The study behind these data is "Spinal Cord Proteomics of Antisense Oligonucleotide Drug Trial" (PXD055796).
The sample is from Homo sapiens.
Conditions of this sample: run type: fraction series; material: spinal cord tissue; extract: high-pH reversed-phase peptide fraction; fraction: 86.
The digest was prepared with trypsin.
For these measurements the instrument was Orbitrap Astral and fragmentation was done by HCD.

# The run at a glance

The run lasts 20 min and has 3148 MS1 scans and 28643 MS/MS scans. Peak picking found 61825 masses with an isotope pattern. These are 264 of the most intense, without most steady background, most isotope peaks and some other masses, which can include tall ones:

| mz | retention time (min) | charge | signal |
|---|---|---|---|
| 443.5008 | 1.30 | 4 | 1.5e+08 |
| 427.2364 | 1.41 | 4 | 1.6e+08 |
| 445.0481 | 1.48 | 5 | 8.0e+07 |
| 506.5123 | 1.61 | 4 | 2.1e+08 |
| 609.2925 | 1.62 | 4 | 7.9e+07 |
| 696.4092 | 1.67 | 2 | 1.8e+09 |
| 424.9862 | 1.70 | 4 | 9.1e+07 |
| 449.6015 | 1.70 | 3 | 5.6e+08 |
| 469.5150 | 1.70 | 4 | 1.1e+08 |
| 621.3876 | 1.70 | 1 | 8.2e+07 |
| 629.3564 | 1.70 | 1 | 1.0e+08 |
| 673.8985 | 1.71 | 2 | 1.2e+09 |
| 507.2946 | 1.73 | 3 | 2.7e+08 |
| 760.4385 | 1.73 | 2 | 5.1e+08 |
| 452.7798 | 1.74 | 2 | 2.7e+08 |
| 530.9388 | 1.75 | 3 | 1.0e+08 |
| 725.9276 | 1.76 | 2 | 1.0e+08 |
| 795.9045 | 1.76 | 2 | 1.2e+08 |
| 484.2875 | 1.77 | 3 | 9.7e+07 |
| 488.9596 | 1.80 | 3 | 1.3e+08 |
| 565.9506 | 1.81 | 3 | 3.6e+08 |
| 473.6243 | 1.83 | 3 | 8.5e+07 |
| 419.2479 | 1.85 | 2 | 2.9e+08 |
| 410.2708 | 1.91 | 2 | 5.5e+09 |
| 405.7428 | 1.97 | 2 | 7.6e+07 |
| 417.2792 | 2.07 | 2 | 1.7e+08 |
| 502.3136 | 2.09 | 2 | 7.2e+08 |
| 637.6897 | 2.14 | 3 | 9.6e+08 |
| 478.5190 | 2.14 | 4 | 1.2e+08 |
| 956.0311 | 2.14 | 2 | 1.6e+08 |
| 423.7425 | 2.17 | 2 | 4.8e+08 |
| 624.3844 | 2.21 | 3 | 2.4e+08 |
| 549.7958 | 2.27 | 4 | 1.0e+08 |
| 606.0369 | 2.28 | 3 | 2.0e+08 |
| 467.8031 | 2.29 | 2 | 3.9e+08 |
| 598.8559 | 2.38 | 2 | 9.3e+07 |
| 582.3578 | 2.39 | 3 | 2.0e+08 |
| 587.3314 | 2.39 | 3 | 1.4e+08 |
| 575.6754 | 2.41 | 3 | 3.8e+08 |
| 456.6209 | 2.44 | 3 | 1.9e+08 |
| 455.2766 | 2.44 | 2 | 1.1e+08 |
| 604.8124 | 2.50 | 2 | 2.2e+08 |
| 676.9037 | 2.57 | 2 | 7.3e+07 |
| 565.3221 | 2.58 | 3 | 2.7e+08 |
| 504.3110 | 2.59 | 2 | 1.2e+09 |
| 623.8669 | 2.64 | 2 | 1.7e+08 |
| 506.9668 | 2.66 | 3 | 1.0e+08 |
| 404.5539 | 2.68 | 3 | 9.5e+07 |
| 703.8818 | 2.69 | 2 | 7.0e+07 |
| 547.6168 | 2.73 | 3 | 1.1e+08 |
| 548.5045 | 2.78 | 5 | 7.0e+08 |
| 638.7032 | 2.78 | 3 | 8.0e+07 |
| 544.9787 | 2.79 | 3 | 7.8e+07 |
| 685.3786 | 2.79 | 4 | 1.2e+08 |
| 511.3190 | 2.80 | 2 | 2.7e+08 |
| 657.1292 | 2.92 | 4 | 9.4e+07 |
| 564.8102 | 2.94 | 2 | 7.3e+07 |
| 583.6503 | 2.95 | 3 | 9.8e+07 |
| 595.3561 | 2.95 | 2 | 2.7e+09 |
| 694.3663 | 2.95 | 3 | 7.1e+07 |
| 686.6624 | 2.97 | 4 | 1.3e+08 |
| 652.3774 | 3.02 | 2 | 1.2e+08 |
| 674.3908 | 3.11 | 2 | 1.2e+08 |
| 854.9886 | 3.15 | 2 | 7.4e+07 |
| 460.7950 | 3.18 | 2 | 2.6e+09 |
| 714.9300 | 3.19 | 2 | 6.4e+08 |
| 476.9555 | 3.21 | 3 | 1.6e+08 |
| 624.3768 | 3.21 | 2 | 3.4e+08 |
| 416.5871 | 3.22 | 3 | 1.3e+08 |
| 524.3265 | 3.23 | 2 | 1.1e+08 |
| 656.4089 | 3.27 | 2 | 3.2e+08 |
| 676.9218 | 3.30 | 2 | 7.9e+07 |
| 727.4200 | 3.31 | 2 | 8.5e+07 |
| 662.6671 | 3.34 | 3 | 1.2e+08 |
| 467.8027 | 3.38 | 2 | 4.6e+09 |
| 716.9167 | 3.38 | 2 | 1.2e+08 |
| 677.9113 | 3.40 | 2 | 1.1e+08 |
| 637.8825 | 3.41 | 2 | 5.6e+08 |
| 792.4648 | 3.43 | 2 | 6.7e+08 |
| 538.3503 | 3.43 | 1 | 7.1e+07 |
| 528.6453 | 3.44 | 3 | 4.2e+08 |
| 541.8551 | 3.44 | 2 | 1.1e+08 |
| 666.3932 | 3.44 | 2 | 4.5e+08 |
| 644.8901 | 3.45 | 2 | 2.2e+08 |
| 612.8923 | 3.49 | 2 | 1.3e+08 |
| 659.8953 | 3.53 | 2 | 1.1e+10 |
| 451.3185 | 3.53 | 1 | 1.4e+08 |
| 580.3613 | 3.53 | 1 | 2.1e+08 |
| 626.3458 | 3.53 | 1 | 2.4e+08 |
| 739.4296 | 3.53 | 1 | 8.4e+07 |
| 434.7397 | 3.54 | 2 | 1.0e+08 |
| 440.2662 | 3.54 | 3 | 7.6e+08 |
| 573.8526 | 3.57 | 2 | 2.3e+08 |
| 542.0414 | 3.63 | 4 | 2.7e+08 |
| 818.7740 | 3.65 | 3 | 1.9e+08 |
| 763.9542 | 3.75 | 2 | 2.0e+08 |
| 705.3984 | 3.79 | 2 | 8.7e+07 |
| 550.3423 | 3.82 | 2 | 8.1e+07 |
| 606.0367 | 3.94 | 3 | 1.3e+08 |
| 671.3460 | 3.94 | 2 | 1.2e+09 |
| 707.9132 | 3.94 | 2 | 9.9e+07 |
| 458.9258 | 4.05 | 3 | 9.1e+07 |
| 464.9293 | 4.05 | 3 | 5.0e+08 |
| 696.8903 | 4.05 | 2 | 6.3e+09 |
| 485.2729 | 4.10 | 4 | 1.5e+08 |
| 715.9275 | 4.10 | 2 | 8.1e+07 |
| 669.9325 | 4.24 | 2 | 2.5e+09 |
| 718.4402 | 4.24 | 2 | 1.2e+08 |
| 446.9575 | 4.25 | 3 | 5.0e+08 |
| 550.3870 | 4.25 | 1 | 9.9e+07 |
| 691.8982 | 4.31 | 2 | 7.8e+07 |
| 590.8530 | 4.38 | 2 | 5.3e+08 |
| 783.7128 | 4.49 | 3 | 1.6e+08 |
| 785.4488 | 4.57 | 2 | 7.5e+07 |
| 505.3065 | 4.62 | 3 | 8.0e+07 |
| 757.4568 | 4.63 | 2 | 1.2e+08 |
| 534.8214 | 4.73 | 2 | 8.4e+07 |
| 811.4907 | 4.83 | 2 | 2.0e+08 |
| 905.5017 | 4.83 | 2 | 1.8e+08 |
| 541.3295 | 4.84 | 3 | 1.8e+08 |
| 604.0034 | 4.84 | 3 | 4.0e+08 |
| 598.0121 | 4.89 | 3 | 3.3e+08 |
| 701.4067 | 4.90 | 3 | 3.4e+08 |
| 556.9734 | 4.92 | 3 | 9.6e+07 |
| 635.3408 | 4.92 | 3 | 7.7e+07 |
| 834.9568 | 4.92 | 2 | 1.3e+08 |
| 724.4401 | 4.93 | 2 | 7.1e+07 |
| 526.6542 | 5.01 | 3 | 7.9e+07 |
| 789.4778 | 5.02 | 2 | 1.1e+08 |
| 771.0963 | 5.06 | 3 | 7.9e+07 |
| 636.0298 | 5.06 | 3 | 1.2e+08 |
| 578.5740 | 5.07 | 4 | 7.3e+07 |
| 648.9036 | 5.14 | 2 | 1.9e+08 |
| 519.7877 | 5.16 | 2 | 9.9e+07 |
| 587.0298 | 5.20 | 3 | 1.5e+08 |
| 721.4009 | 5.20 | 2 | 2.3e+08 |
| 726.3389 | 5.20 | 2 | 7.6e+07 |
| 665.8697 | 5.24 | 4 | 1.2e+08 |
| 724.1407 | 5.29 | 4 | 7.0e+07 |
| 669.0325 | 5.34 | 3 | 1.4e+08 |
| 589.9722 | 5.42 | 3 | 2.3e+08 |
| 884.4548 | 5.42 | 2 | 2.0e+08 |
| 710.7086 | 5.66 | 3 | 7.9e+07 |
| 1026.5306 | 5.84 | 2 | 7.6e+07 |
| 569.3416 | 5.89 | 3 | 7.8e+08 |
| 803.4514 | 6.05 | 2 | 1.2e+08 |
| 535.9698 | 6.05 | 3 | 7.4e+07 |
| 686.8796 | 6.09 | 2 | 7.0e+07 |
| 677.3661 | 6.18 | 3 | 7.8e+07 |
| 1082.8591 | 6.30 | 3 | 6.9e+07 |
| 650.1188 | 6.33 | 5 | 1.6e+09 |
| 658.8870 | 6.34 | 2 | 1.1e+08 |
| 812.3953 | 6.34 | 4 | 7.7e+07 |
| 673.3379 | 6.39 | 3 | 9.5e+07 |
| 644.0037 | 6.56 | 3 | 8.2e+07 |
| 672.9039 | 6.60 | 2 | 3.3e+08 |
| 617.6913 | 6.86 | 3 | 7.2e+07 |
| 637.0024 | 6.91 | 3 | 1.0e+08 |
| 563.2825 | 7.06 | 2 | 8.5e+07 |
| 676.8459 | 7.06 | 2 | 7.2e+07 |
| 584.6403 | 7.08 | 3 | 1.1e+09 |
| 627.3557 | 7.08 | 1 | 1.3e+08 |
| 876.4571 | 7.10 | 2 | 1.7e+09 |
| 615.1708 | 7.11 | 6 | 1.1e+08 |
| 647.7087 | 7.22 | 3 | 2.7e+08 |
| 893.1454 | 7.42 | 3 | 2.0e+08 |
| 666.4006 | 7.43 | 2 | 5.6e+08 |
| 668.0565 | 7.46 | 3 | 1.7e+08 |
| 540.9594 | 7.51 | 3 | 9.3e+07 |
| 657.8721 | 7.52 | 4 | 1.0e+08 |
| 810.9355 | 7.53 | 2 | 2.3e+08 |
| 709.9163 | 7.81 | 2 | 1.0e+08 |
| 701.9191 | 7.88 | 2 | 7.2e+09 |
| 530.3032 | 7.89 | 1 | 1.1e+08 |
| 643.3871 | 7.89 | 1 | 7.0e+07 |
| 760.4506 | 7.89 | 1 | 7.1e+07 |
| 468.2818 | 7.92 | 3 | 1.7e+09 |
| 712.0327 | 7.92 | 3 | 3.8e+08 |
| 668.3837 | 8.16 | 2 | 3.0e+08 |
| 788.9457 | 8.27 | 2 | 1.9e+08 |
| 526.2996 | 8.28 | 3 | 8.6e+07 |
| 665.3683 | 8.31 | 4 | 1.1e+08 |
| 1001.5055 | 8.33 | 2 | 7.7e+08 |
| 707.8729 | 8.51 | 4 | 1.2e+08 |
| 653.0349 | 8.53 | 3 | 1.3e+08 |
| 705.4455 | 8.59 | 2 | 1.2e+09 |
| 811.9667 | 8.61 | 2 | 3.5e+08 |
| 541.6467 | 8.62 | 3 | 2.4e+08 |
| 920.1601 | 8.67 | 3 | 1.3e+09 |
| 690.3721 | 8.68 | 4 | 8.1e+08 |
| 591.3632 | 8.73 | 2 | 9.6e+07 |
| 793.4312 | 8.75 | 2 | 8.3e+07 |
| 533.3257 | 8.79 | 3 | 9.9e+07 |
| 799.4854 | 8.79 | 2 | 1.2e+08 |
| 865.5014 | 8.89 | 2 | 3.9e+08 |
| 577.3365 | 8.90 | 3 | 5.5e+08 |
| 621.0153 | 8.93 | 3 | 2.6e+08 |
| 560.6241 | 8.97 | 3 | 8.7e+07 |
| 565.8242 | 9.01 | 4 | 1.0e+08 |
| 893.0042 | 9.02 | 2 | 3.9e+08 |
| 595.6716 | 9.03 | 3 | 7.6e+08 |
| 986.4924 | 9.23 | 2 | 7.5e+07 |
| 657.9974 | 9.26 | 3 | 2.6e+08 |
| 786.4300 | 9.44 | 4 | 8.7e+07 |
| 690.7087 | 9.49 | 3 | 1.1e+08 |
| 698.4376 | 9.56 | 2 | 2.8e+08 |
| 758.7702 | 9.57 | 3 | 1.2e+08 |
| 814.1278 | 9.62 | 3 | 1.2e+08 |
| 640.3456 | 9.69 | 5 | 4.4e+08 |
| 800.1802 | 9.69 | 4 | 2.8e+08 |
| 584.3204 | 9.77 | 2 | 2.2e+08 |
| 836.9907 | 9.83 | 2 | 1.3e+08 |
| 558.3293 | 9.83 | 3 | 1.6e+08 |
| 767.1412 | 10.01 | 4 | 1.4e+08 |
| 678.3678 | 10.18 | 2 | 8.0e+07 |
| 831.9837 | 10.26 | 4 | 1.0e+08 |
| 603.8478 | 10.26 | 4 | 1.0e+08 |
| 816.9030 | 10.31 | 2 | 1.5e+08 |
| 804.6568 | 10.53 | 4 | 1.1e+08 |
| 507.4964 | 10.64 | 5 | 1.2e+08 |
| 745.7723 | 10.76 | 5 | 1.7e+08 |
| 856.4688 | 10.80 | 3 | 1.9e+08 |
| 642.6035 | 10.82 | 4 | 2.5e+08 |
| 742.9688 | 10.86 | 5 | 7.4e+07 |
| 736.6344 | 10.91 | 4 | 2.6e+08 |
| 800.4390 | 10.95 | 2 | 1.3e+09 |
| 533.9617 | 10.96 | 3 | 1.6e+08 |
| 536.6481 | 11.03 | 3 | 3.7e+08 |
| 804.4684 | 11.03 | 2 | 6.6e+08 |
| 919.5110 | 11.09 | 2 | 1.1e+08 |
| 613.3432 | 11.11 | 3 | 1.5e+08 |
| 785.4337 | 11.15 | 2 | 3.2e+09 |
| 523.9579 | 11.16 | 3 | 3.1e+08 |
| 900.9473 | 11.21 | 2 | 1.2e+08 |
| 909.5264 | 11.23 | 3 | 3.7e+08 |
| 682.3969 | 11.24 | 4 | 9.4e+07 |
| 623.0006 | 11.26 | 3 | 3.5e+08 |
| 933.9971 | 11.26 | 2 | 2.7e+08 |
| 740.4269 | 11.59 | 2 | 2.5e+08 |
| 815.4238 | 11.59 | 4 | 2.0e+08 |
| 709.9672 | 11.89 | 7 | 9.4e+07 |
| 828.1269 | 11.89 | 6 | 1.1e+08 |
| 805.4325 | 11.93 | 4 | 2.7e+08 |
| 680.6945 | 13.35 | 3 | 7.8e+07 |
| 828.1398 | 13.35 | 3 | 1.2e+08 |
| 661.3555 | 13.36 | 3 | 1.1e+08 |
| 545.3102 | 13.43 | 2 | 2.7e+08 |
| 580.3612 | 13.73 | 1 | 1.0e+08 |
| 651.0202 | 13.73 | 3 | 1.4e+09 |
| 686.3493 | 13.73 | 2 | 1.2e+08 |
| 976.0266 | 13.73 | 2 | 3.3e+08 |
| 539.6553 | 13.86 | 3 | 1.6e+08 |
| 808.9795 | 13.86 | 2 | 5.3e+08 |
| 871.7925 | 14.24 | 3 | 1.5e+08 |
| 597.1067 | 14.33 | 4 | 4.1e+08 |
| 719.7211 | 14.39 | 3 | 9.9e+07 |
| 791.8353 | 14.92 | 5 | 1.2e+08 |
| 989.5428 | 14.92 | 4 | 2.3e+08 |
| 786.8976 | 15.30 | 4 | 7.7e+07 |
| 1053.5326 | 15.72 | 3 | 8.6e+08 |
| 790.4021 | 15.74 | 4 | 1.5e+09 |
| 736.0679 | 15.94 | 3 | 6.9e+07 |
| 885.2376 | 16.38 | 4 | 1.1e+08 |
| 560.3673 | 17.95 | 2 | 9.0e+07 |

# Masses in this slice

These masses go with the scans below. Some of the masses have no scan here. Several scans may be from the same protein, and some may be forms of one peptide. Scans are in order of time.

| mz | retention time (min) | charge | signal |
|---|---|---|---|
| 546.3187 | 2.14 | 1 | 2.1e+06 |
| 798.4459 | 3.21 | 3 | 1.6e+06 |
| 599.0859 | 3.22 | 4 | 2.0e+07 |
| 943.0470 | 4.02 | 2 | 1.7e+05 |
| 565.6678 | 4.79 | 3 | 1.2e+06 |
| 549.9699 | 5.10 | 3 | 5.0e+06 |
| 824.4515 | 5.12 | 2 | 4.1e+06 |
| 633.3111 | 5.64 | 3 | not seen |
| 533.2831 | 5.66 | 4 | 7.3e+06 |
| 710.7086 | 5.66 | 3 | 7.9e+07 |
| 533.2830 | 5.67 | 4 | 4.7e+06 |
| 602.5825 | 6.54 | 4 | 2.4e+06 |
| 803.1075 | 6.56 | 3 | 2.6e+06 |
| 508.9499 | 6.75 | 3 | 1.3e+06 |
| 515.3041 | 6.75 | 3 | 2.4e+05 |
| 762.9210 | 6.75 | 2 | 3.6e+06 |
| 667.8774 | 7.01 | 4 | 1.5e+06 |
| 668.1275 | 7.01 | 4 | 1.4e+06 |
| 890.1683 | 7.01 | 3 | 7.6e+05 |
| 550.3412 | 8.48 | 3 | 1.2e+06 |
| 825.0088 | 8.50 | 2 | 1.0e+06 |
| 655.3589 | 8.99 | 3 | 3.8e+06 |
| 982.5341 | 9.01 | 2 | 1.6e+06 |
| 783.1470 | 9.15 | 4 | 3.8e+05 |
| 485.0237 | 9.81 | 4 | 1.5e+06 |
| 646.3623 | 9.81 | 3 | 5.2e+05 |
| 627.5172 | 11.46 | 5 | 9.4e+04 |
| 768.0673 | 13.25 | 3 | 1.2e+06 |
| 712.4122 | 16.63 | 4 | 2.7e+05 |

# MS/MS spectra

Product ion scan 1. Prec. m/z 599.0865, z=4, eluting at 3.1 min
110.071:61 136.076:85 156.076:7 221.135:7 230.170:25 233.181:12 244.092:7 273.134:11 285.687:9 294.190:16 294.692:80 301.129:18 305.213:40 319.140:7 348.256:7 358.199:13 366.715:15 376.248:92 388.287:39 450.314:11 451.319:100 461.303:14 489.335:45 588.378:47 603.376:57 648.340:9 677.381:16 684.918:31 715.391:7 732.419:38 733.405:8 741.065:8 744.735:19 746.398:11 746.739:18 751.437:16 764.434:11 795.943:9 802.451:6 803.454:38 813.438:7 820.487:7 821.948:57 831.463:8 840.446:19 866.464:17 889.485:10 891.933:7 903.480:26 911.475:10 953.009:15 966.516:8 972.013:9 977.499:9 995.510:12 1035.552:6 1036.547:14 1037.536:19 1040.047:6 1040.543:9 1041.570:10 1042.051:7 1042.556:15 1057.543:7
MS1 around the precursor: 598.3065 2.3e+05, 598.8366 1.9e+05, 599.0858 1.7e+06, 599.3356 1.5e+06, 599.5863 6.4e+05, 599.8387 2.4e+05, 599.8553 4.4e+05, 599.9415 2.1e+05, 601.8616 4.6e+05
Peak identities:
110.071,imm(H)
136.076,imm(Y)
244.092,int. NE
273.134,int. YH-CO
294.692,y2++
301.129,int. YH
305.213,intact tag
348.256,a1
376.248,b1
451.319,y1
489.335,b2
588.378,y2
603.376,b3
648.340,b11+++
677.381,int. K[TMTpro]ED
715.391,b4-NH3
732.419,b4
751.437,y3
764.434,b8++
795.943,y7++
803.454,b5
813.438,b9-NH3++
821.948,b9++
831.463,y8++
866.464,y4
903.480,b10++
953.009,y10++
966.516,b6
972.013,b11++
977.499,y5-H2O
995.510,y5
Match: [TMTpro]-AINEAYK[TMTpro]EDYHK[TMTpro] - almost certain, 99%
Source protein: Annexin A6 (ANXA6, P08133)

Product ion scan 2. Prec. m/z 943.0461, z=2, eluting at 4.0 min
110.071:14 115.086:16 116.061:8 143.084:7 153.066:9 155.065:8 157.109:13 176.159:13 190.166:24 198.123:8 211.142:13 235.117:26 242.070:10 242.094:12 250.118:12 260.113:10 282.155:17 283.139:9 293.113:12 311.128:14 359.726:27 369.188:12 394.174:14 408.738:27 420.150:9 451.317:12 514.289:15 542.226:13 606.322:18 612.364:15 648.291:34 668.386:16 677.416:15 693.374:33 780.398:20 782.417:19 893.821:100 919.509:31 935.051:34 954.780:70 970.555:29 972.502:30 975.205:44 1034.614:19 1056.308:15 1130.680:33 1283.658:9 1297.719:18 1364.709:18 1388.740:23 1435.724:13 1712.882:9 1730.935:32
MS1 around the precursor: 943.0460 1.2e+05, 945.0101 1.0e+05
Peak identities: no assignments
Match: unknown

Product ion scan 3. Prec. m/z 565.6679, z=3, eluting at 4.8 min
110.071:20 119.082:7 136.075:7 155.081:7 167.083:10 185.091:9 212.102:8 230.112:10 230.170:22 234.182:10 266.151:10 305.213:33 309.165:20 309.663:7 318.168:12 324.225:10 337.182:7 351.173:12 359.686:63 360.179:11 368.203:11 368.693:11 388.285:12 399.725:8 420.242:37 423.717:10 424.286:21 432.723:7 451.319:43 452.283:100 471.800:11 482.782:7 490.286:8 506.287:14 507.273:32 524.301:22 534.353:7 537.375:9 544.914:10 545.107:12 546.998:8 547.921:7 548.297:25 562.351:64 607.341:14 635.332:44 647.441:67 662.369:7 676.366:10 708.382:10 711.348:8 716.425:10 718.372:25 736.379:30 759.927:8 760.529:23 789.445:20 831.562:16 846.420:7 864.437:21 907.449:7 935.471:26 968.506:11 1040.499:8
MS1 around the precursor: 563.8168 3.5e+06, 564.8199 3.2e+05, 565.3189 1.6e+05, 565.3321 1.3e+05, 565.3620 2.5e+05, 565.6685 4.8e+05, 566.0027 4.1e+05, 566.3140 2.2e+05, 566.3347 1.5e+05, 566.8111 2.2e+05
Peak identities:
305.213,intact tag
324.225,y3++
420.242,b1
451.319,y1
471.800,y6-NH3++
507.273,b2
534.353,y2
607.341,a3
635.332,b3
647.441,y3
708.382,a4
718.372,b4-H2O
736.379,b4
760.529,y4
831.562,y5
846.420,b5-H2O
864.437,b5
935.471,b6
Match: [TMTpro]-DSQTQAILT[Dehydrated]K[TMTpro] - highly likely, 90%
Source protein: COP9 signalosome complex subunit 1 (GPS1, Q13098)

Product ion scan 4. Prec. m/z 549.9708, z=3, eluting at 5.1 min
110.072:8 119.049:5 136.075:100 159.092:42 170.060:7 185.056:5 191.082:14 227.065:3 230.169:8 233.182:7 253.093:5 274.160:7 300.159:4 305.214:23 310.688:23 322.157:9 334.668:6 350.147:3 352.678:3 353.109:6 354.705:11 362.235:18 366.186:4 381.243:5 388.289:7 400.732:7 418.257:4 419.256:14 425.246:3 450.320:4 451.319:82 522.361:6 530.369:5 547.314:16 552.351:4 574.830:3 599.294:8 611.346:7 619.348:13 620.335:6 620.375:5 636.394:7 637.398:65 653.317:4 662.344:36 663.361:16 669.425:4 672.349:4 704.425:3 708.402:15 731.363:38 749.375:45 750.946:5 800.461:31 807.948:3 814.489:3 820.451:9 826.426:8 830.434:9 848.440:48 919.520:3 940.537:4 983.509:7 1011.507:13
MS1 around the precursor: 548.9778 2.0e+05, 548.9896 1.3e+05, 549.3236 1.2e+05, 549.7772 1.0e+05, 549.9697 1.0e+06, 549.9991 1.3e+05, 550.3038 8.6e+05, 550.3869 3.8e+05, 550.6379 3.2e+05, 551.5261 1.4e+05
Peak identities:
136.075,imm(Y)
159.092,imm(W)
305.214,intact tag
310.688,y2-NH3++
322.157,int. YW-CO
350.147,int. YW
362.235,b1
400.732,y3++
419.256,b2
451.319,y1
547.314,b3
620.375,y2-NH3
637.398,y2
662.344,b4
731.363,b5-H2O
749.375,b5
800.461,y3
820.451,a6
830.434,b6-H2O
848.440,b6
983.509,a7
1011.507,b7
Match: [TMTpro]-GGQDSVYWK[TMTpro] - almost certain, 99%
Source protein: F-box only protein 2 (FBXO2, Q9UK22)

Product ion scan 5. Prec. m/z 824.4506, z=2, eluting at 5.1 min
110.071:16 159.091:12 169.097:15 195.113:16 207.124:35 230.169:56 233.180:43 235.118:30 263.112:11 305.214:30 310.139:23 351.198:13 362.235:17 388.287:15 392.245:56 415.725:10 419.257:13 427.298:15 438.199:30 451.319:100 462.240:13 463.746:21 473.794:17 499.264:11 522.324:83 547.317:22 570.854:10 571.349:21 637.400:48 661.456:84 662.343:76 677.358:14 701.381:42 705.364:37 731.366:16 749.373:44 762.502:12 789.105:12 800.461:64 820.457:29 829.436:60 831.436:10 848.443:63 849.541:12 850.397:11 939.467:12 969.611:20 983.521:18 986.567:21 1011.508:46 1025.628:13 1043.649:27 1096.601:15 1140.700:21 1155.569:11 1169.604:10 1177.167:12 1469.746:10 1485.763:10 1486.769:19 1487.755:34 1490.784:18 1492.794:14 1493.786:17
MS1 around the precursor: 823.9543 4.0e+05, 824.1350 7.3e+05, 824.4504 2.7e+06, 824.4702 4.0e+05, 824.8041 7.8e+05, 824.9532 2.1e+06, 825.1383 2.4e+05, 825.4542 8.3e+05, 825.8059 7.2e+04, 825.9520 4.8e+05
The same neutral mass as scan 4, at another charge and at about the same time. The peaks in common include that scan's b3, b4, b5, b6, b7, y1, y2 and y3.
Peak identities:
159.091,imm(W)
305.214,intact tag
362.235,b1
419.257,b2
451.319,y1
547.317,b3
637.400,y2
662.343,b4
731.366,b5-H2O
749.373,b5
800.461,y3
848.443,b6
986.567,y5
1011.508,b7
Match: [TMTpro]-GGQDSVYWK[TMTpro] - almost certain, 99%
Source protein: F-box only protein 2 (FBXO2, Q9UK22)

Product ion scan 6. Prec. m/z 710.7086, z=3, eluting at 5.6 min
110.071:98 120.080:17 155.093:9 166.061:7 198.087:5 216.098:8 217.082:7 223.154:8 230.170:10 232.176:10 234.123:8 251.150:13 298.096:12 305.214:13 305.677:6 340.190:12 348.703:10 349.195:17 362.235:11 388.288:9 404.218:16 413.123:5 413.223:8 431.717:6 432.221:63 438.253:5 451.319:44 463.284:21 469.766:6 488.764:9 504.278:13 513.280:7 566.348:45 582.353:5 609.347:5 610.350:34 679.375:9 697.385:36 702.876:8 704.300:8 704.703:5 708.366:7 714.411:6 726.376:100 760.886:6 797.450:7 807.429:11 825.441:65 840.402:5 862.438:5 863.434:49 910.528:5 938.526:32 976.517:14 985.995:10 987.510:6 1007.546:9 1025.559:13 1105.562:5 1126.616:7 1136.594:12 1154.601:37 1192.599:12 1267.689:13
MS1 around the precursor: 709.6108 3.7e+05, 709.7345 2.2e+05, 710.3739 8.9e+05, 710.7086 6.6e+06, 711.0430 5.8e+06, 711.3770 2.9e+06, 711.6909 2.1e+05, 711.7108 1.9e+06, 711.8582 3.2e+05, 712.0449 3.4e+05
Peak identities:
110.071,imm(H)
120.080,imm(F)
198.087,int. SQ-H2O
216.098,int. SQ
217.082,int. SE
223.154,int. LH-CO
251.150,int. LH
298.096,int. HC[Carbamidomethyl]
305.214,intact tag
362.235,b1
413.123,int. HC[Carbamidomethyl]D
432.221,y4++
451.319,y1
463.284,b2
488.764,y5++
566.348,y2
582.353,a3
610.350,b3
679.375,b4-H2O
697.385,b4
702.876,b10++
704.703,precursor-H2O+++
708.366,y3-H2O
726.376,y3
760.886,y10++
797.450,a5
807.429,b5-H2O
825.441,b5
840.402,b12++
863.434,y4
910.528,a6
938.526,b6
976.517,y5
1007.546,b7-H2O
1025.559,b7
1105.562,y6
1136.594,b8-H2O
1154.601,b8
1192.599,y7
1267.689,b9
Match: [TMTpro]-GTFSQLSELHC[Carbamidomethyl]DK[TMTpro] - almost certain, 99%
Source protein: Hemoglobin subunit delta (HBD, P02042) (or a close relative)

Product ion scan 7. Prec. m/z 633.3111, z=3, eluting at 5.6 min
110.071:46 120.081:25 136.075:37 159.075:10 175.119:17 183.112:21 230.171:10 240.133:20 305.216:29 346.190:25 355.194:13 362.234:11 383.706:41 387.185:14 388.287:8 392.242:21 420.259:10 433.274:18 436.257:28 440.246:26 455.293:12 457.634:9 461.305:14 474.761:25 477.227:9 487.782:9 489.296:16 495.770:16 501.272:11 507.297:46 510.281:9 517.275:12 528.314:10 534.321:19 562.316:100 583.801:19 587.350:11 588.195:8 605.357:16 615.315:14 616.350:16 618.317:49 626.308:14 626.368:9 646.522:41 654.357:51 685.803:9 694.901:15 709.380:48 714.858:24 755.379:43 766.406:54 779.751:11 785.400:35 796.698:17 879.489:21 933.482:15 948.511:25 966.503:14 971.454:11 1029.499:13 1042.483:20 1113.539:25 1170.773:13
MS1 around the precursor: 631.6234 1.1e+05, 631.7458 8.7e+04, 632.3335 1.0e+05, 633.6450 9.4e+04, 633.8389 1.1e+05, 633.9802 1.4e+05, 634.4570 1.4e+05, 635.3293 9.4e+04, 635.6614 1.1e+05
Peak identities:
110.071,imm(H)
120.081,imm(F)
175.119,y1
305.216,intact tag
436.257,b1
477.227,y8-H2O++
507.297,b2
618.317,y5
626.368,a3
654.357,b3
755.379,y6
785.400,b4
971.454,y8
1042.483,y9
1113.539,y10
Match: [TMTpro]-MAFMAATDHSDQLR - almost certain, 99%
Source protein: HEAT repeat-containing protein 5A (HEATR5A, Q86XA9)

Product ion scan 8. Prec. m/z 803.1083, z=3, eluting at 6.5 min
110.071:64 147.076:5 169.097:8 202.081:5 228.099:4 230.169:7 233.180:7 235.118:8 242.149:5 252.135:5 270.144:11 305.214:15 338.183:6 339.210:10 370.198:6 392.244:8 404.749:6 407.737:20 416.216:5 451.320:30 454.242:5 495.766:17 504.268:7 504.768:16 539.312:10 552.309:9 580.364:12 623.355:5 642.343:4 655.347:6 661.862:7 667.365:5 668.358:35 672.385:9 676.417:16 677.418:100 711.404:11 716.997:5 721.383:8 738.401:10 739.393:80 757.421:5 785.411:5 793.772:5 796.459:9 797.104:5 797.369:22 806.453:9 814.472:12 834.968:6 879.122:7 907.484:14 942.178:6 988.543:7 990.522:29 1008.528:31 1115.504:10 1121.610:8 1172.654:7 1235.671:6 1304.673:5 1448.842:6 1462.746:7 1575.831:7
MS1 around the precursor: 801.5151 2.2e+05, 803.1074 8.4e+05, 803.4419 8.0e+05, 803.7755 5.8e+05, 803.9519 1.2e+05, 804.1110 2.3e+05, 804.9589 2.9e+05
Peak identities:
110.071,imm(H)
169.097,int. AP
202.081,int. NS
235.118,int. HP
252.135,int. PAT-H2O
270.144,int. PAT
305.214,intact tag
338.183,int. SLH
339.210,y3++
392.244,b1
407.737,y4++
416.216,int. TINS
451.320,y1
539.312,b2
580.364,y2
668.358,b3
677.418,y3
721.383,b4-H2O
739.393,b4
796.459,y4-H2O
797.104,precursor-H2O+++
814.472,y4
834.968,y13++
907.484,b6
990.522,b7-H2O
1008.528,b7
1121.610,b8
1172.654,y8
1235.671,b9
1304.673,b10-H2O
1462.746,b12-H2O
1575.831,b13-H2O
Match: [TMTpro]-SFEAPATINSASLHPEK[TMTpro] - almost certain, 99%
Source protein: Serine-threonine kinase receptor-associated protein (STRAP, Q9Y3F4)

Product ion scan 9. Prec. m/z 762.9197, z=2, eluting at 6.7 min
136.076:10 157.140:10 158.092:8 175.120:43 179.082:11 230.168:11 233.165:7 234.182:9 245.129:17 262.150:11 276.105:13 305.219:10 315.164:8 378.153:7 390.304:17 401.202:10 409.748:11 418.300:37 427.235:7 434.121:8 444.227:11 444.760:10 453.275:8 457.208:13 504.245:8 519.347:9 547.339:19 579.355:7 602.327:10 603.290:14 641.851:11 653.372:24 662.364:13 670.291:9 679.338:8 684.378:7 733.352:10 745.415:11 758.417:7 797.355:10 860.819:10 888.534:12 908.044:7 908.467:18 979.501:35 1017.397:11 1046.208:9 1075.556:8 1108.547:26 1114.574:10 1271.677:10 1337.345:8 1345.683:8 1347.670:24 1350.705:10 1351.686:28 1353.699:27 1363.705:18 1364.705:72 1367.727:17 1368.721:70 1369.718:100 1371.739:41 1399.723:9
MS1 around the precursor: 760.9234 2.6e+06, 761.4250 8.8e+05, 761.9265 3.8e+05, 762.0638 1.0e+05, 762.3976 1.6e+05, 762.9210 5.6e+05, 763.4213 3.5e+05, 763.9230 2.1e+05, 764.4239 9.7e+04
Peak identities:
158.092,y1-NH3
175.120,y1
245.129,y2-NH3
262.150,y2
390.304,a1
418.300,b1
519.347,a2
547.339,b2
603.290,y5-NH3
1350.705,b10
Match: [TMTpro]-IEASLSVQMSR - highly likely, 90%
Source protein: Protein-cysteine N-palmitoyltransferase HHAT-like protein (HHATL, Q9HCP6)

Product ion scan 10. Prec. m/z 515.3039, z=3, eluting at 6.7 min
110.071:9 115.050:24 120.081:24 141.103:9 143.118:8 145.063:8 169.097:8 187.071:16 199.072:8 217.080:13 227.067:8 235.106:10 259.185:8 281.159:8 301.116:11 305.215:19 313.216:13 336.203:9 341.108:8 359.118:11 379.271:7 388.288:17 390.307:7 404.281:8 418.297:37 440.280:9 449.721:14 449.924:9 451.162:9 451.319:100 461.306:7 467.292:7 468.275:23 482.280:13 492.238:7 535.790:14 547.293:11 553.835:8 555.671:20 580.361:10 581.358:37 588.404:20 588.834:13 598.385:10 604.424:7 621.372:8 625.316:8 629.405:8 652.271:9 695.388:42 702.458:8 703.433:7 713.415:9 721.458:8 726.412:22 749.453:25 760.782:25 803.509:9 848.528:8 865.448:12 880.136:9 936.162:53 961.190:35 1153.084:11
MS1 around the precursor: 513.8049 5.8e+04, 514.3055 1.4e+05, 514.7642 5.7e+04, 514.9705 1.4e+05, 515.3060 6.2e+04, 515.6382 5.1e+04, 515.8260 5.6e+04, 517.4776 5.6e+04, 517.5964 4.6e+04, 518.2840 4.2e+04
Peak identities:
120.081,imm(F)
305.215,intact tag
359.118,int. GGED
390.307,a1
418.297,b1
451.319,y1
581.358,y2-NH3
588.404,b3
598.385,y2
713.415,y3
Match: [TMTpro]-LVAGGEDFK[TMTpro] - almost certain, 99%
Source protein: Serine-threonine kinase receptor-associated protein (STRAP, Q9Y3F4)

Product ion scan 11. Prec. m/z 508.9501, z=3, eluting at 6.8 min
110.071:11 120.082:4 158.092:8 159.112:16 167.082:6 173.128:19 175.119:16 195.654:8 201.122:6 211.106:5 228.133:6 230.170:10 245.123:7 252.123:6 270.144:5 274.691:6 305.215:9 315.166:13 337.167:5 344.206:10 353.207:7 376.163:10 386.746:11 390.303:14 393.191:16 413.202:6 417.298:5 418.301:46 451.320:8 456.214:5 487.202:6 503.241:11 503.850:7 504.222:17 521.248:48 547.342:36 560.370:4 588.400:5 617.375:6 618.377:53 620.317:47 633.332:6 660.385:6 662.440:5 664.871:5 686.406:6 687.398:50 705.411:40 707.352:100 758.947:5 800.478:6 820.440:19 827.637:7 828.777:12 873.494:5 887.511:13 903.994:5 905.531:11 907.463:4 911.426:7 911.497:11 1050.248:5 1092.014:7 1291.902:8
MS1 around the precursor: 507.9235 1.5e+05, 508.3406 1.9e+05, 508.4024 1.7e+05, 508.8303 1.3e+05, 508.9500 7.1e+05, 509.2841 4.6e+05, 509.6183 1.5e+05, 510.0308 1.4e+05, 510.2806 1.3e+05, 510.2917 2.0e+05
The same neutral mass as scan 9, at another charge and at about the same time. Shared peaks include that scan's b1, b2 and y1.
Peak identities:
158.092,y1-NH3
173.128,int. SL-CO
175.119,y1
201.122,int. SL
228.133,int. VQ
245.123,y2-NH3
252.123,y4-H2O++
305.215,intact tag
315.166,int. SVQ
376.163,y3-NH3
390.303,a1
393.191,y3
418.301,b1
503.241,y4-H2O
504.222,y4-NH3
521.248,y4
547.342,b2
618.377,b3
620.317,y5
687.398,b4-H2O
705.411,b4
707.352,y6
800.478,b5-H2O
820.440,y7
887.511,b6-H2O
905.531,b6
907.463,y8
Match: [TMTpro]-IEASLSVQMSR - almost certain, 99%
Source protein: Protein-cysteine N-palmitoyltransferase HHAT-like protein (HHATL, Q9HCP6)

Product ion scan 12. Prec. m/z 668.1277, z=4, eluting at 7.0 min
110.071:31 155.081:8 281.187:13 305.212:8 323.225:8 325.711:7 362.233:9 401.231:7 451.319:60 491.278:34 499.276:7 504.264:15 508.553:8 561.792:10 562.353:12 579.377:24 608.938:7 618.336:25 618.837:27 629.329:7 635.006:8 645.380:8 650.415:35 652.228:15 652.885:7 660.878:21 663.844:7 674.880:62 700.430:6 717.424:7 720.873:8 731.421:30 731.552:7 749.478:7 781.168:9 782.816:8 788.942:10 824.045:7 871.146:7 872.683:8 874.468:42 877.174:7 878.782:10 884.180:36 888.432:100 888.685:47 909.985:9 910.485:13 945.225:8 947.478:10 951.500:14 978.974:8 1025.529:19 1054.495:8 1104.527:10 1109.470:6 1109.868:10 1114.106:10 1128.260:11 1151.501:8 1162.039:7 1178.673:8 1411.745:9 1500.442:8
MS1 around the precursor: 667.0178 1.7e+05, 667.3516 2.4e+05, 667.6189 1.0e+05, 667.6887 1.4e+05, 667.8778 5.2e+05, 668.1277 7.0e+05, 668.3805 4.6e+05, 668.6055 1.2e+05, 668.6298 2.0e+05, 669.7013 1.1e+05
Peak identities:
110.071,imm(H)
305.212,intact tag
325.711,y3++
451.319,y1
491.278,b2
504.264,b8-H2O++
561.792,b9++
562.353,y2-NH3
579.377,y2
618.336,b10++
618.837,b10++ iso1
650.415,y3
660.878,y10++
674.880,b11++
731.421,b12++
749.478,y4
874.468,b15++
909.985,b16++
910.485,b16++ iso1
951.500,b17-H2O++
1025.529,b8
Match: [TMTpro]-ADPAAASHPLLLNGDATVAQK[TMTpro] with an M+1 precursor - almost certain, 99%
Source protein: Interferon-induced GTP-binding protein Mx1 (MX1, P20591)

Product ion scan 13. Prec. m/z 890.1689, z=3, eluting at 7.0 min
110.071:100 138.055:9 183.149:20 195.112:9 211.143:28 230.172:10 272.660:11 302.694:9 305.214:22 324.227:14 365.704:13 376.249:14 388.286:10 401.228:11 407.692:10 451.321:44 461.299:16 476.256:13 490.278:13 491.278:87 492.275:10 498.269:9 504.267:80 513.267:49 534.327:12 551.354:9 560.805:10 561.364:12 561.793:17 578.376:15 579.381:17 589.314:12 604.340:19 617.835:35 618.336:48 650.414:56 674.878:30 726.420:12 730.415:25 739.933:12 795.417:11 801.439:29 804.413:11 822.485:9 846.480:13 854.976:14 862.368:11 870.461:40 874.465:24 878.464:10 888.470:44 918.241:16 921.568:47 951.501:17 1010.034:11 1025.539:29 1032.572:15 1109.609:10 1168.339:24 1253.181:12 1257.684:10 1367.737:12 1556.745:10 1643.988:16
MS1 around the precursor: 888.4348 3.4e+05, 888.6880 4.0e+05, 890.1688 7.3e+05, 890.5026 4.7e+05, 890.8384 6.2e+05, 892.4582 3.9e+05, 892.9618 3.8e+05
Peak identities:
110.071,imm(H)
183.149,int. PL-CO
211.143,int. PL
305.214,intact tag
324.227,int. PLL
376.249,b1
451.321,y1
491.278,b2
504.267,b8-H2O++
513.267,b8++
551.354,int. PLLLN
561.364,y2-H2O
561.793,b9++
579.381,y2
604.340,y9++
618.336,b10++
650.414,y3
674.878,b11++
730.415,b5
801.439,b6
822.485,y13++
870.461,b7-H2O
874.465,b15++
888.470,b7
921.568,y6
951.501,b17-H2O++
1010.034,b18++
1025.539,b8
1032.572,y18-NH3++
1109.609,b20++
1643.988,y13
Match: [TMTpro]-ADPAAASHPLLLNGDATVAQK[TMTpro] - almost certain, 99%
Source protein: Interferon-induced GTP-binding protein Mx1 (MX1, P20591)

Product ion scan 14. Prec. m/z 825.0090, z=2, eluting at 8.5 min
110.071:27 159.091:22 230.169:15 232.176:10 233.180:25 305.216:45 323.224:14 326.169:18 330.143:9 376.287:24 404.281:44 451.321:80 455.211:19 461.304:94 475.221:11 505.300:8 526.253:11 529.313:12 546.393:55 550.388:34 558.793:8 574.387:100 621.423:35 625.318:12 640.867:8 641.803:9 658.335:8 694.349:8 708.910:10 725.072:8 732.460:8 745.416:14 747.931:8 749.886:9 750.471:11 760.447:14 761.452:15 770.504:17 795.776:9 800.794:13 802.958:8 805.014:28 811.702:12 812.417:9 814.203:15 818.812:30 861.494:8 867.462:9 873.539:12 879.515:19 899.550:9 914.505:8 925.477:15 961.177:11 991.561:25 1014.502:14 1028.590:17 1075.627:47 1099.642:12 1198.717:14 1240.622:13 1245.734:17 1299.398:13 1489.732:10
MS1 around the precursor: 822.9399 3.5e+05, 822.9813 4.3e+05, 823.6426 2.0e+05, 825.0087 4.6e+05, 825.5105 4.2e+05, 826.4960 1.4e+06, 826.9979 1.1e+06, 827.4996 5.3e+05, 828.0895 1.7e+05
Peak identities:
305.216,intact tag
326.169,int. PVE
376.287,a1
404.281,b1
451.321,y1
455.211,int. PVEE
461.304,b2
526.253,int. PVEEA
529.313,y7-H2O++
546.393,a3
550.388,y2
574.387,b3
621.423,y3
625.318,int. PVEEAV
732.460,y4-H2O
750.471,y4
770.504,b5
861.494,y5-H2O
879.515,y5
899.550,b6
1028.590,b7
1075.627,y7
1099.642,b8
1198.717,b9
1245.734,y9
Match: [TMTpro]-VGLPVEEAVK[TMTpro] - almost certain, 99%
Source protein: COP9 signalosome complex subunit 8 (COPS8, Q99627)

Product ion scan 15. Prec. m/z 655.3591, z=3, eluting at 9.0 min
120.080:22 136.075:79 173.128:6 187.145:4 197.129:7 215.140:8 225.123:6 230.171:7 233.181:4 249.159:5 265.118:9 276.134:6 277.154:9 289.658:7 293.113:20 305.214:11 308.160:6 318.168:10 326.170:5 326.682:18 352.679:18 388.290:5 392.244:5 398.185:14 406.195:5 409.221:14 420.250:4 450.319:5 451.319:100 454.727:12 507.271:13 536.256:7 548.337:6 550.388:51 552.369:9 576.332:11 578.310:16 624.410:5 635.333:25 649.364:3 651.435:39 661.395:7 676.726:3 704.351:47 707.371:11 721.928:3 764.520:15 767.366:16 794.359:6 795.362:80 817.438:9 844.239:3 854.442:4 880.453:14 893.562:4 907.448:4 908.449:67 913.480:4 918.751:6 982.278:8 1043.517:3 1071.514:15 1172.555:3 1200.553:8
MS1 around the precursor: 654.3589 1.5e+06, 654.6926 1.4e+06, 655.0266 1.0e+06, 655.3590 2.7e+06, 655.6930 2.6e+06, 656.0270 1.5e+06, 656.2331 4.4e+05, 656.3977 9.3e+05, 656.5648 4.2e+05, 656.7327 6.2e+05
Peak identities:
136.075,imm(Y)
187.145,int. LT-CO
197.129,int. LT-H2O
215.140,int. LT
249.159,int. LY-CO
265.118,int. YE-CO
277.154,int. LY
293.113,int. YE
305.214,intact tag
392.244,b1
406.195,int. LYE
451.319,y1
507.271,b2
550.388,y2
578.310,b3
635.333,b4
651.435,y3
764.520,y4
767.366,a5
795.362,b5
880.453,a6
893.562,y5
908.449,b6
1043.517,a7
1071.514,b7
1172.555,a8
1200.553,b8
Match: [TMTpro]-SDAGC[Carbamidomethyl]LYELTVK[TMTpro] - almost certain, 99%
Source protein: F-box only protein 2 (FBXO2, Q9UK22)

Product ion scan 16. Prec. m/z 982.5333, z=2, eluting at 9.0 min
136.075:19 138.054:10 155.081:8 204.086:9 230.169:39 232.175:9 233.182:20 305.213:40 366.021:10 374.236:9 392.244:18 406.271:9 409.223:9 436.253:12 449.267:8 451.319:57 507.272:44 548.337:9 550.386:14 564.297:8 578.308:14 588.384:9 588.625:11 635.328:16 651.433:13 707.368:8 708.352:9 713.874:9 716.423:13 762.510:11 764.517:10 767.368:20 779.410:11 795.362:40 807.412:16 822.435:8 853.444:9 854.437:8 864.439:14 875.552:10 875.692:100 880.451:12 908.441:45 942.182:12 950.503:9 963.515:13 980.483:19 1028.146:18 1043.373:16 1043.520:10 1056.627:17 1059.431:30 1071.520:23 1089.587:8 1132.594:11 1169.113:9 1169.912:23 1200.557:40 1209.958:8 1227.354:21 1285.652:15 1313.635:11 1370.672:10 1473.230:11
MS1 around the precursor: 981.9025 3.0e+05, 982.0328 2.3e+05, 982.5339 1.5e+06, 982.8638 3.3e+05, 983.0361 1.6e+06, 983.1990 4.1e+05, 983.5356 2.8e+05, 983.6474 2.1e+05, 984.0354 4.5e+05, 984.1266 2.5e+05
Same neutral mass as scan 15, in a different charge state and at about the same time. The peaks in common include scan 15's b5, b6, b7, b8, y1, y2, y3 and y4.
Peak identities:
136.075,imm(Y)
305.213,intact tag
392.244,b1
451.319,y1
507.272,b2
550.386,y2
578.308,b3
635.328,b4
651.433,y3
764.517,y4
767.368,a5
795.362,b5
875.552,y5-H2O
880.451,a6
908.441,b6
1056.627,y6
1071.520,b7
1200.557,b8
1313.635,b9
Match: [TMTpro]-SDAGC[Carbamidomethyl]LYELTVK[TMTpro] - almost certain, 99%
Source protein: F-box only protein 2 (FBXO2, Q9UK22)

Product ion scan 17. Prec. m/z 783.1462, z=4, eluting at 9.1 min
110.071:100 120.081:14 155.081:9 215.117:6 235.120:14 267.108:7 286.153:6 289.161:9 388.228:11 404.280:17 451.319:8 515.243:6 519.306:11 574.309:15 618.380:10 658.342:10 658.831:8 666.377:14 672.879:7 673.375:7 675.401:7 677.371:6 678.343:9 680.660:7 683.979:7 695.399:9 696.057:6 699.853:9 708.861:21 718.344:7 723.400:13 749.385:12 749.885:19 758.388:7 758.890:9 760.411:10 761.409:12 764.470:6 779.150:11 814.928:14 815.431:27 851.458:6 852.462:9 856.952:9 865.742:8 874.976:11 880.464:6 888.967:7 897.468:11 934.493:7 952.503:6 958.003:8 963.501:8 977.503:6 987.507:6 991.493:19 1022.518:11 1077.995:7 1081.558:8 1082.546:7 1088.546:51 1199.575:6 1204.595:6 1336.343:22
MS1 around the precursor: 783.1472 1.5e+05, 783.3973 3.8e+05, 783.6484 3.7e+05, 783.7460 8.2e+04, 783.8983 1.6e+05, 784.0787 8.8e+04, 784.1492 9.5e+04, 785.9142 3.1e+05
Peak identities:
110.071,imm(H)
120.081,imm(F)
155.081,int. PG
215.117,y2-NH3
235.120,int. PH
267.108,int. HE
286.153,int. VW
289.161,y3
388.228,y4
404.280,b1
515.243,int. PGSSSV
519.306,b2
574.309,y5
658.342,b9++
666.377,b3
673.375,y6
695.399,a4
699.853,b10-H2O++
708.861,b10++
723.400,b4
749.385,b11-H2O++
749.885,b11-NH3++
758.388,b11++
758.890,b11++ iso1
760.411,y7
814.928,b12++
815.431,b12++ iso1
851.458,b5
934.493,b6-H2O
952.503,b6
991.493,y10
1081.558,b7
1088.546,y11
1199.575,y12-H2O
Match: [TMTpro]-VDFGQTEPHTVLFHEPGSSSVWVGGR - almost certain, 99%
Source protein: Semaphorin-7A (SEMA7A, O75326)

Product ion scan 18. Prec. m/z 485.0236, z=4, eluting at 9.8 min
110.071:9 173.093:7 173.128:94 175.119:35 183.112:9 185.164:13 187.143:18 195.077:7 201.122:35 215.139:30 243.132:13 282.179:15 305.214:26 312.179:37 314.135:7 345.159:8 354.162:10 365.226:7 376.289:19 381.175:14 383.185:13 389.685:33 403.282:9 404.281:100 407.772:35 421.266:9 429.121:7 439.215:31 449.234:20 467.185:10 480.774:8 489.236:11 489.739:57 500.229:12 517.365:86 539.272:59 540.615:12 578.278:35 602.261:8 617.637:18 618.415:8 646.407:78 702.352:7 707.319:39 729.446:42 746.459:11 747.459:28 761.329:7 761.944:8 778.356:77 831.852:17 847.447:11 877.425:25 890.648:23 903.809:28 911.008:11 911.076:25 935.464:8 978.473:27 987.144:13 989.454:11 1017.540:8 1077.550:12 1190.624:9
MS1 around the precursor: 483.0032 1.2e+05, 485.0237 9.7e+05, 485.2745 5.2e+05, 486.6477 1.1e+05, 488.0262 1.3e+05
Peak identities:
110.071,imm(H)
173.128,int. VT-CO
175.119,y1
183.112,int. VT-H2O
187.143,int. TL-CO
201.122,int. VT
215.139,int. TL
243.132,int. LE
305.214,intact tag
312.179,y2
345.159,y5-H2O++
354.162,y5++
376.289,a1
381.175,y6-NH3++
389.685,y6++
404.281,b1
439.215,y7++
449.234,y3
467.185,int. AEEH
480.774,precursor-NH3++++
489.739,y8++
517.365,b2
539.272,y9++
578.278,y4
618.415,a3
646.407,b3
702.352,y12-NH3++
707.319,y5
729.446,b4-H2O
747.459,b4
761.329,y6-NH3
778.356,y6
877.425,y7
978.473,y8
1077.550,y9
1190.624,y10
Match: [TMTpro]-VLETLVTVAEEHHR - almost certain, 99%
Source protein: HEAT repeat-containing protein 5A (HEATR5A, Q86XA9)

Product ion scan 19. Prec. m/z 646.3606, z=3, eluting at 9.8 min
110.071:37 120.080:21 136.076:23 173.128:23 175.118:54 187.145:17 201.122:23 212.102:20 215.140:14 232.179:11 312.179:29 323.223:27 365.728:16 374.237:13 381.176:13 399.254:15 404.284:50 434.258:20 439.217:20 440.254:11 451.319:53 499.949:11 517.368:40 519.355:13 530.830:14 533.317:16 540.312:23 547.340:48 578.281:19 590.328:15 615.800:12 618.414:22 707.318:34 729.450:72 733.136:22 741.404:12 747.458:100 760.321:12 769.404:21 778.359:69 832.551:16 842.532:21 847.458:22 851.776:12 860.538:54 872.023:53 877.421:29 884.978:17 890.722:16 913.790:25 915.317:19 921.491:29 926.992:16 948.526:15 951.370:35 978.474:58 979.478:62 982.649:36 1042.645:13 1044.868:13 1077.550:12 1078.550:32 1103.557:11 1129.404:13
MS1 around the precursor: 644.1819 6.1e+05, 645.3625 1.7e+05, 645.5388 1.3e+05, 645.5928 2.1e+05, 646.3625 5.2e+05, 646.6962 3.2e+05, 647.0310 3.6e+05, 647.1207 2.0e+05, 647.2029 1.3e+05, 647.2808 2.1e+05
The same neutral mass as scan 18, at another charge and at about the same time. Shared peaks include that scan's y2, y4, y5, y6, y7, y7++, y8 and y9.
Peak identities:
110.071,imm(H)
173.128,int. VT-CO
175.118,y1
187.145,int. TL-CO
201.122,int. VT
215.140,int. TL
312.179,y2
381.176,y6-NH3++
404.284,b1
439.217,y7++
517.368,b2
578.281,y4
618.414,a3
707.318,y5
729.450,b4-H2O
747.458,b4
778.359,y6
832.551,a5
842.532,b5-H2O
860.538,b5
877.421,y7
978.474,y8
979.478,y8 iso1
1042.645,b7-H2O
1077.550,y9
Match: [TMTpro]-VLETLVTVAEEHHR - almost certain, 99%
Source protein: HEAT repeat-containing protein 5A (HEATR5A, Q86XA9)

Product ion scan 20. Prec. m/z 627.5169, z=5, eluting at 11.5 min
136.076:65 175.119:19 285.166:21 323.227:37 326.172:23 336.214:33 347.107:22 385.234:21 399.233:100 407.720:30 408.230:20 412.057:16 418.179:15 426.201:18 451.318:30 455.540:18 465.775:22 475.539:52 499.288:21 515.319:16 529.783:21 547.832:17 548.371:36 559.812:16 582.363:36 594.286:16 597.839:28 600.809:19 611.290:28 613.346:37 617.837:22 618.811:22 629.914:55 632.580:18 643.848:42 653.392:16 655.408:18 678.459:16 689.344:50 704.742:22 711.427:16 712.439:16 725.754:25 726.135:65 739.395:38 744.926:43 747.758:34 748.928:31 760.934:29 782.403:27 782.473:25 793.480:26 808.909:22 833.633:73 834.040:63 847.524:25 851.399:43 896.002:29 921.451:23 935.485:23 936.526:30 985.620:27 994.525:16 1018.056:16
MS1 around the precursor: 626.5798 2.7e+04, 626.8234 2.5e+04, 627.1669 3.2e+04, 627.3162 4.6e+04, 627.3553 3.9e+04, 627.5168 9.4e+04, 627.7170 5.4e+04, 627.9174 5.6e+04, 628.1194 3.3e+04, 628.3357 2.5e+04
Peak identities:
136.076,imm(Y)
407.720,b5++
451.318,y1
529.783,b7++
582.363,y2
653.392,y3
689.344,b10++
Match: [TMTpro]-GSIHDFPGFDPNQDAEALYTAMK[TMTpro] with an M+1 precursor - more likely than not, 75%; alternatively another sequence or form - less likely, 25%
Source protein: Annexin A6 (ANXA6, P08133), if the peptide is right

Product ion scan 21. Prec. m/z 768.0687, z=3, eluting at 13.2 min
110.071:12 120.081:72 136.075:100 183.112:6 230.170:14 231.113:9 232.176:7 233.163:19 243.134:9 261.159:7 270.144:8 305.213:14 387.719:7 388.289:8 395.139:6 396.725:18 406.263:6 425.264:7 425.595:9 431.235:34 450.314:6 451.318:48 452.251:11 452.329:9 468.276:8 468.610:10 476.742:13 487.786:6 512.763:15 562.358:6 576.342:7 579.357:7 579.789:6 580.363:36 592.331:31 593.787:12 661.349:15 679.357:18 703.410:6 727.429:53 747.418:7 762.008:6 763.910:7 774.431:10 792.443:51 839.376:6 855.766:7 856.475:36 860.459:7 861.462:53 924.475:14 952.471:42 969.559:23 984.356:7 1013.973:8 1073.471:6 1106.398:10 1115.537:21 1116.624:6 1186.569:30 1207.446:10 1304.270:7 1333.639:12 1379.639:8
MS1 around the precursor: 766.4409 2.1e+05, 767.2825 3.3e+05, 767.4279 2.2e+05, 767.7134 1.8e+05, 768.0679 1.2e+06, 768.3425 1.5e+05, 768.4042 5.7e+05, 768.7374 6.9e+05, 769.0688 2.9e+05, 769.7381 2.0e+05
Peak identities:
120.081,imm(F)
136.075,imm(Y)
233.163,int. FI-CO
243.134,int. IE
261.159,int. FI
305.213,intact tag
395.139,int. C[Carbamidomethyl]YA
406.263,b1
451.318,y1
562.358,y2-H2O
580.363,y2
592.331,b3
661.349,b4-H2O
679.357,b4
727.429,y3
774.431,b5-H2O
792.443,b5
856.475,y4
924.475,a6
952.471,b6
969.559,y5
1115.537,b7
1116.624,y6
1186.569,b8
1333.639,b9
Match: [TMTpro]-TGESLC[Carbamidomethyl]YAFIEFEK[TMTpro] - almost certain, 99%
Source protein: Peptidyl-prolyl cis-trans isomerase-like 4 (PPIL4, Q8WUA2)

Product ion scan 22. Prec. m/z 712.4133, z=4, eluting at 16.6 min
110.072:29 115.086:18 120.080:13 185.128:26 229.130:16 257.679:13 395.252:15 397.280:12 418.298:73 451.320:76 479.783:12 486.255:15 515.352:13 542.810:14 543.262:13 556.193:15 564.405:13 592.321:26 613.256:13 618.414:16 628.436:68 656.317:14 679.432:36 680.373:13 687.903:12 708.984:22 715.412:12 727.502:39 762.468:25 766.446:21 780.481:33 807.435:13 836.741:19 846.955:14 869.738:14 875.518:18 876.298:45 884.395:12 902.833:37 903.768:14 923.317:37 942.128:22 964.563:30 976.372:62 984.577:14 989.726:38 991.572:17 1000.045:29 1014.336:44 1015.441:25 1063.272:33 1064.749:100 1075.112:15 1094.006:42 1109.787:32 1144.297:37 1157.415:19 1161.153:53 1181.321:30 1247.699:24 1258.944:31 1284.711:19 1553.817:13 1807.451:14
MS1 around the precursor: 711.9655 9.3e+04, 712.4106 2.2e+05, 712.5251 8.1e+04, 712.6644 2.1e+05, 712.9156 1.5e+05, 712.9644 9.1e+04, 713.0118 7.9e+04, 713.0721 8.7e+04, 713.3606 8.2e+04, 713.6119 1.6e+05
Peak identities:
397.280,int. LVAI
418.298,b1
451.320,y1
515.352,b2
564.405,y2
628.436,b3
679.432,y3
727.502,b4
762.468,y4-H2O
780.481,y4
Match: [TMTpro]-LPIVN[Deamidated]EDDELVAIIARTDLK[TMTpro] - highly likely, 85%; alternatively another sequence or form - less likely, 15%
Source protein: Inosine-5'-monophosphate dehydrogenase 2 (IMPDH2, P12268)

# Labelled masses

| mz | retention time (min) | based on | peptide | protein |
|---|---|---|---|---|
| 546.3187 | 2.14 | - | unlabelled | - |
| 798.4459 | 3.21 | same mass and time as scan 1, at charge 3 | [TMTpro]-AINEAYK[TMTpro]EDYHK[TMTpro] | ANXA6 |
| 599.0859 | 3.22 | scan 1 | [TMTpro]-AINEAYK[TMTpro]EDYHK[TMTpro] | ANXA6 |
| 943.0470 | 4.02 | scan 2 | unlabelled | - |
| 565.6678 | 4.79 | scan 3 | [TMTpro]-DSQTQAILT[Dehydrated]K[TMTpro] | GPS1 |
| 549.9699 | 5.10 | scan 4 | [TMTpro]-GGQDSVYWK[TMTpro] | FBXO2 |
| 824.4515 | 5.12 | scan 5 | [TMTpro]-GGQDSVYWK[TMTpro] | FBXO2 |
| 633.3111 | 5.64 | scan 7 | [TMTpro]-MAFMAATDHSDQLR | HEATR5A |
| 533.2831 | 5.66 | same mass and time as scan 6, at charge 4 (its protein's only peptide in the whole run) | [TMTpro]-GTFSQLSELHC[Carbamidomethyl]DK[TMTpro] | HBD (or a close relative) (rests on one peptide) |
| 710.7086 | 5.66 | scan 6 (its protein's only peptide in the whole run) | [TMTpro]-GTFSQLSELHC[Carbamidomethyl]DK[TMTpro] | HBD (or a close relative) (rests on one peptide) |
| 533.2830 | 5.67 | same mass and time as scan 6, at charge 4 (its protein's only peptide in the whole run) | [TMTpro]-GTFSQLSELHC[Carbamidomethyl]DK[TMTpro] | HBD (or a close relative) (rests on one peptide) |
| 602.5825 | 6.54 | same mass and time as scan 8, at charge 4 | [TMTpro]-SFEAPATINSASLHPEK[TMTpro] | STRAP |
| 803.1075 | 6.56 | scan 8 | [TMTpro]-SFEAPATINSASLHPEK[TMTpro] | STRAP |
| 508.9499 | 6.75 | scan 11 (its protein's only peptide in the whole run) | [TMTpro]-IEASLSVQMSR | HHATL (rests on one peptide) |
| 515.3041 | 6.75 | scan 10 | [TMTpro]-LVAGGEDFK[TMTpro] | STRAP |
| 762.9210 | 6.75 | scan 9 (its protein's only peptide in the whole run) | [TMTpro]-IEASLSVQMSR | HHATL (rests on one peptide) |
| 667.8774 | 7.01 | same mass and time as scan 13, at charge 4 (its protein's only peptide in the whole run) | [TMTpro]-ADPAAASHPLLLNGDATVAQK[TMTpro] | MX1 (rests on one peptide) |
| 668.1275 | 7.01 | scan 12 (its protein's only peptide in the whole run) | [TMTpro]-ADPAAASHPLLLNGDATVAQK[TMTpro] with an M+1 precursor | MX1 (rests on one peptide) |
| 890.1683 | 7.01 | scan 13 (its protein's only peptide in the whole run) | [TMTpro]-ADPAAASHPLLLNGDATVAQK[TMTpro] | MX1 (rests on one peptide) |
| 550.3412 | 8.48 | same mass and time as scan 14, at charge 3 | [TMTpro]-VGLPVEEAVK[TMTpro] | COPS8 |
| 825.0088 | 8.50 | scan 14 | [TMTpro]-VGLPVEEAVK[TMTpro] | COPS8 |
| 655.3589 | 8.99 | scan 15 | [TMTpro]-SDAGC[Carbamidomethyl]LYELTVK[TMTpro] | FBXO2 |
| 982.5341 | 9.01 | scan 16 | [TMTpro]-SDAGC[Carbamidomethyl]LYELTVK[TMTpro] | FBXO2 |
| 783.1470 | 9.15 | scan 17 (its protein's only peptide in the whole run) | [TMTpro]-VDFGQTEPHTVLFHEPGSSSVWVGGR | SEMA7A (rests on one peptide) |
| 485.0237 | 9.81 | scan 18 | [TMTpro]-VLETLVTVAEEHHR | HEATR5A |
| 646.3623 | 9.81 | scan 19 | [TMTpro]-VLETLVTVAEEHHR | HEATR5A |
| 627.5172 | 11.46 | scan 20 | [TMTpro]-GSIHDFPGFDPNQDAEALYTAMK[TMTpro] with an M+1 precursor (uncertain) | ANXA6, if the peptide is right |
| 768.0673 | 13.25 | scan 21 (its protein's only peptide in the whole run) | [TMTpro]-TGESLC[Carbamidomethyl]YAFIEFEK[TMTpro] | PPIL4 (rests on one peptide) |
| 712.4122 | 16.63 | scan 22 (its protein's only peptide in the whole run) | [TMTpro]-LPIVN[Deamidated]EDDELVAIIARTDLK[TMTpro] | IMPDH2 (rests on one peptide) |

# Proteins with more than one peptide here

- Scans 4, 5, 15 and 16: 2 peptides of F-box only protein 2 (FBXO2, Q9UK22). These scans cover residues 211-222 and 272-280 of its 296 residues.
- Scans 7, 18 and 19: 2 peptides of HEAT repeat-containing protein 5A (HEATR5A, Q86XA9). These scans cover residues 1270-1283 and 1926-1939 of its 2040 residues.
- Scans 8 and 10: 2 peptides of Serine-threonine kinase receptor-associated protein (STRAP, Q9Y3F4). These scans cover residues 219-235 and 238-246 of its 350 residues.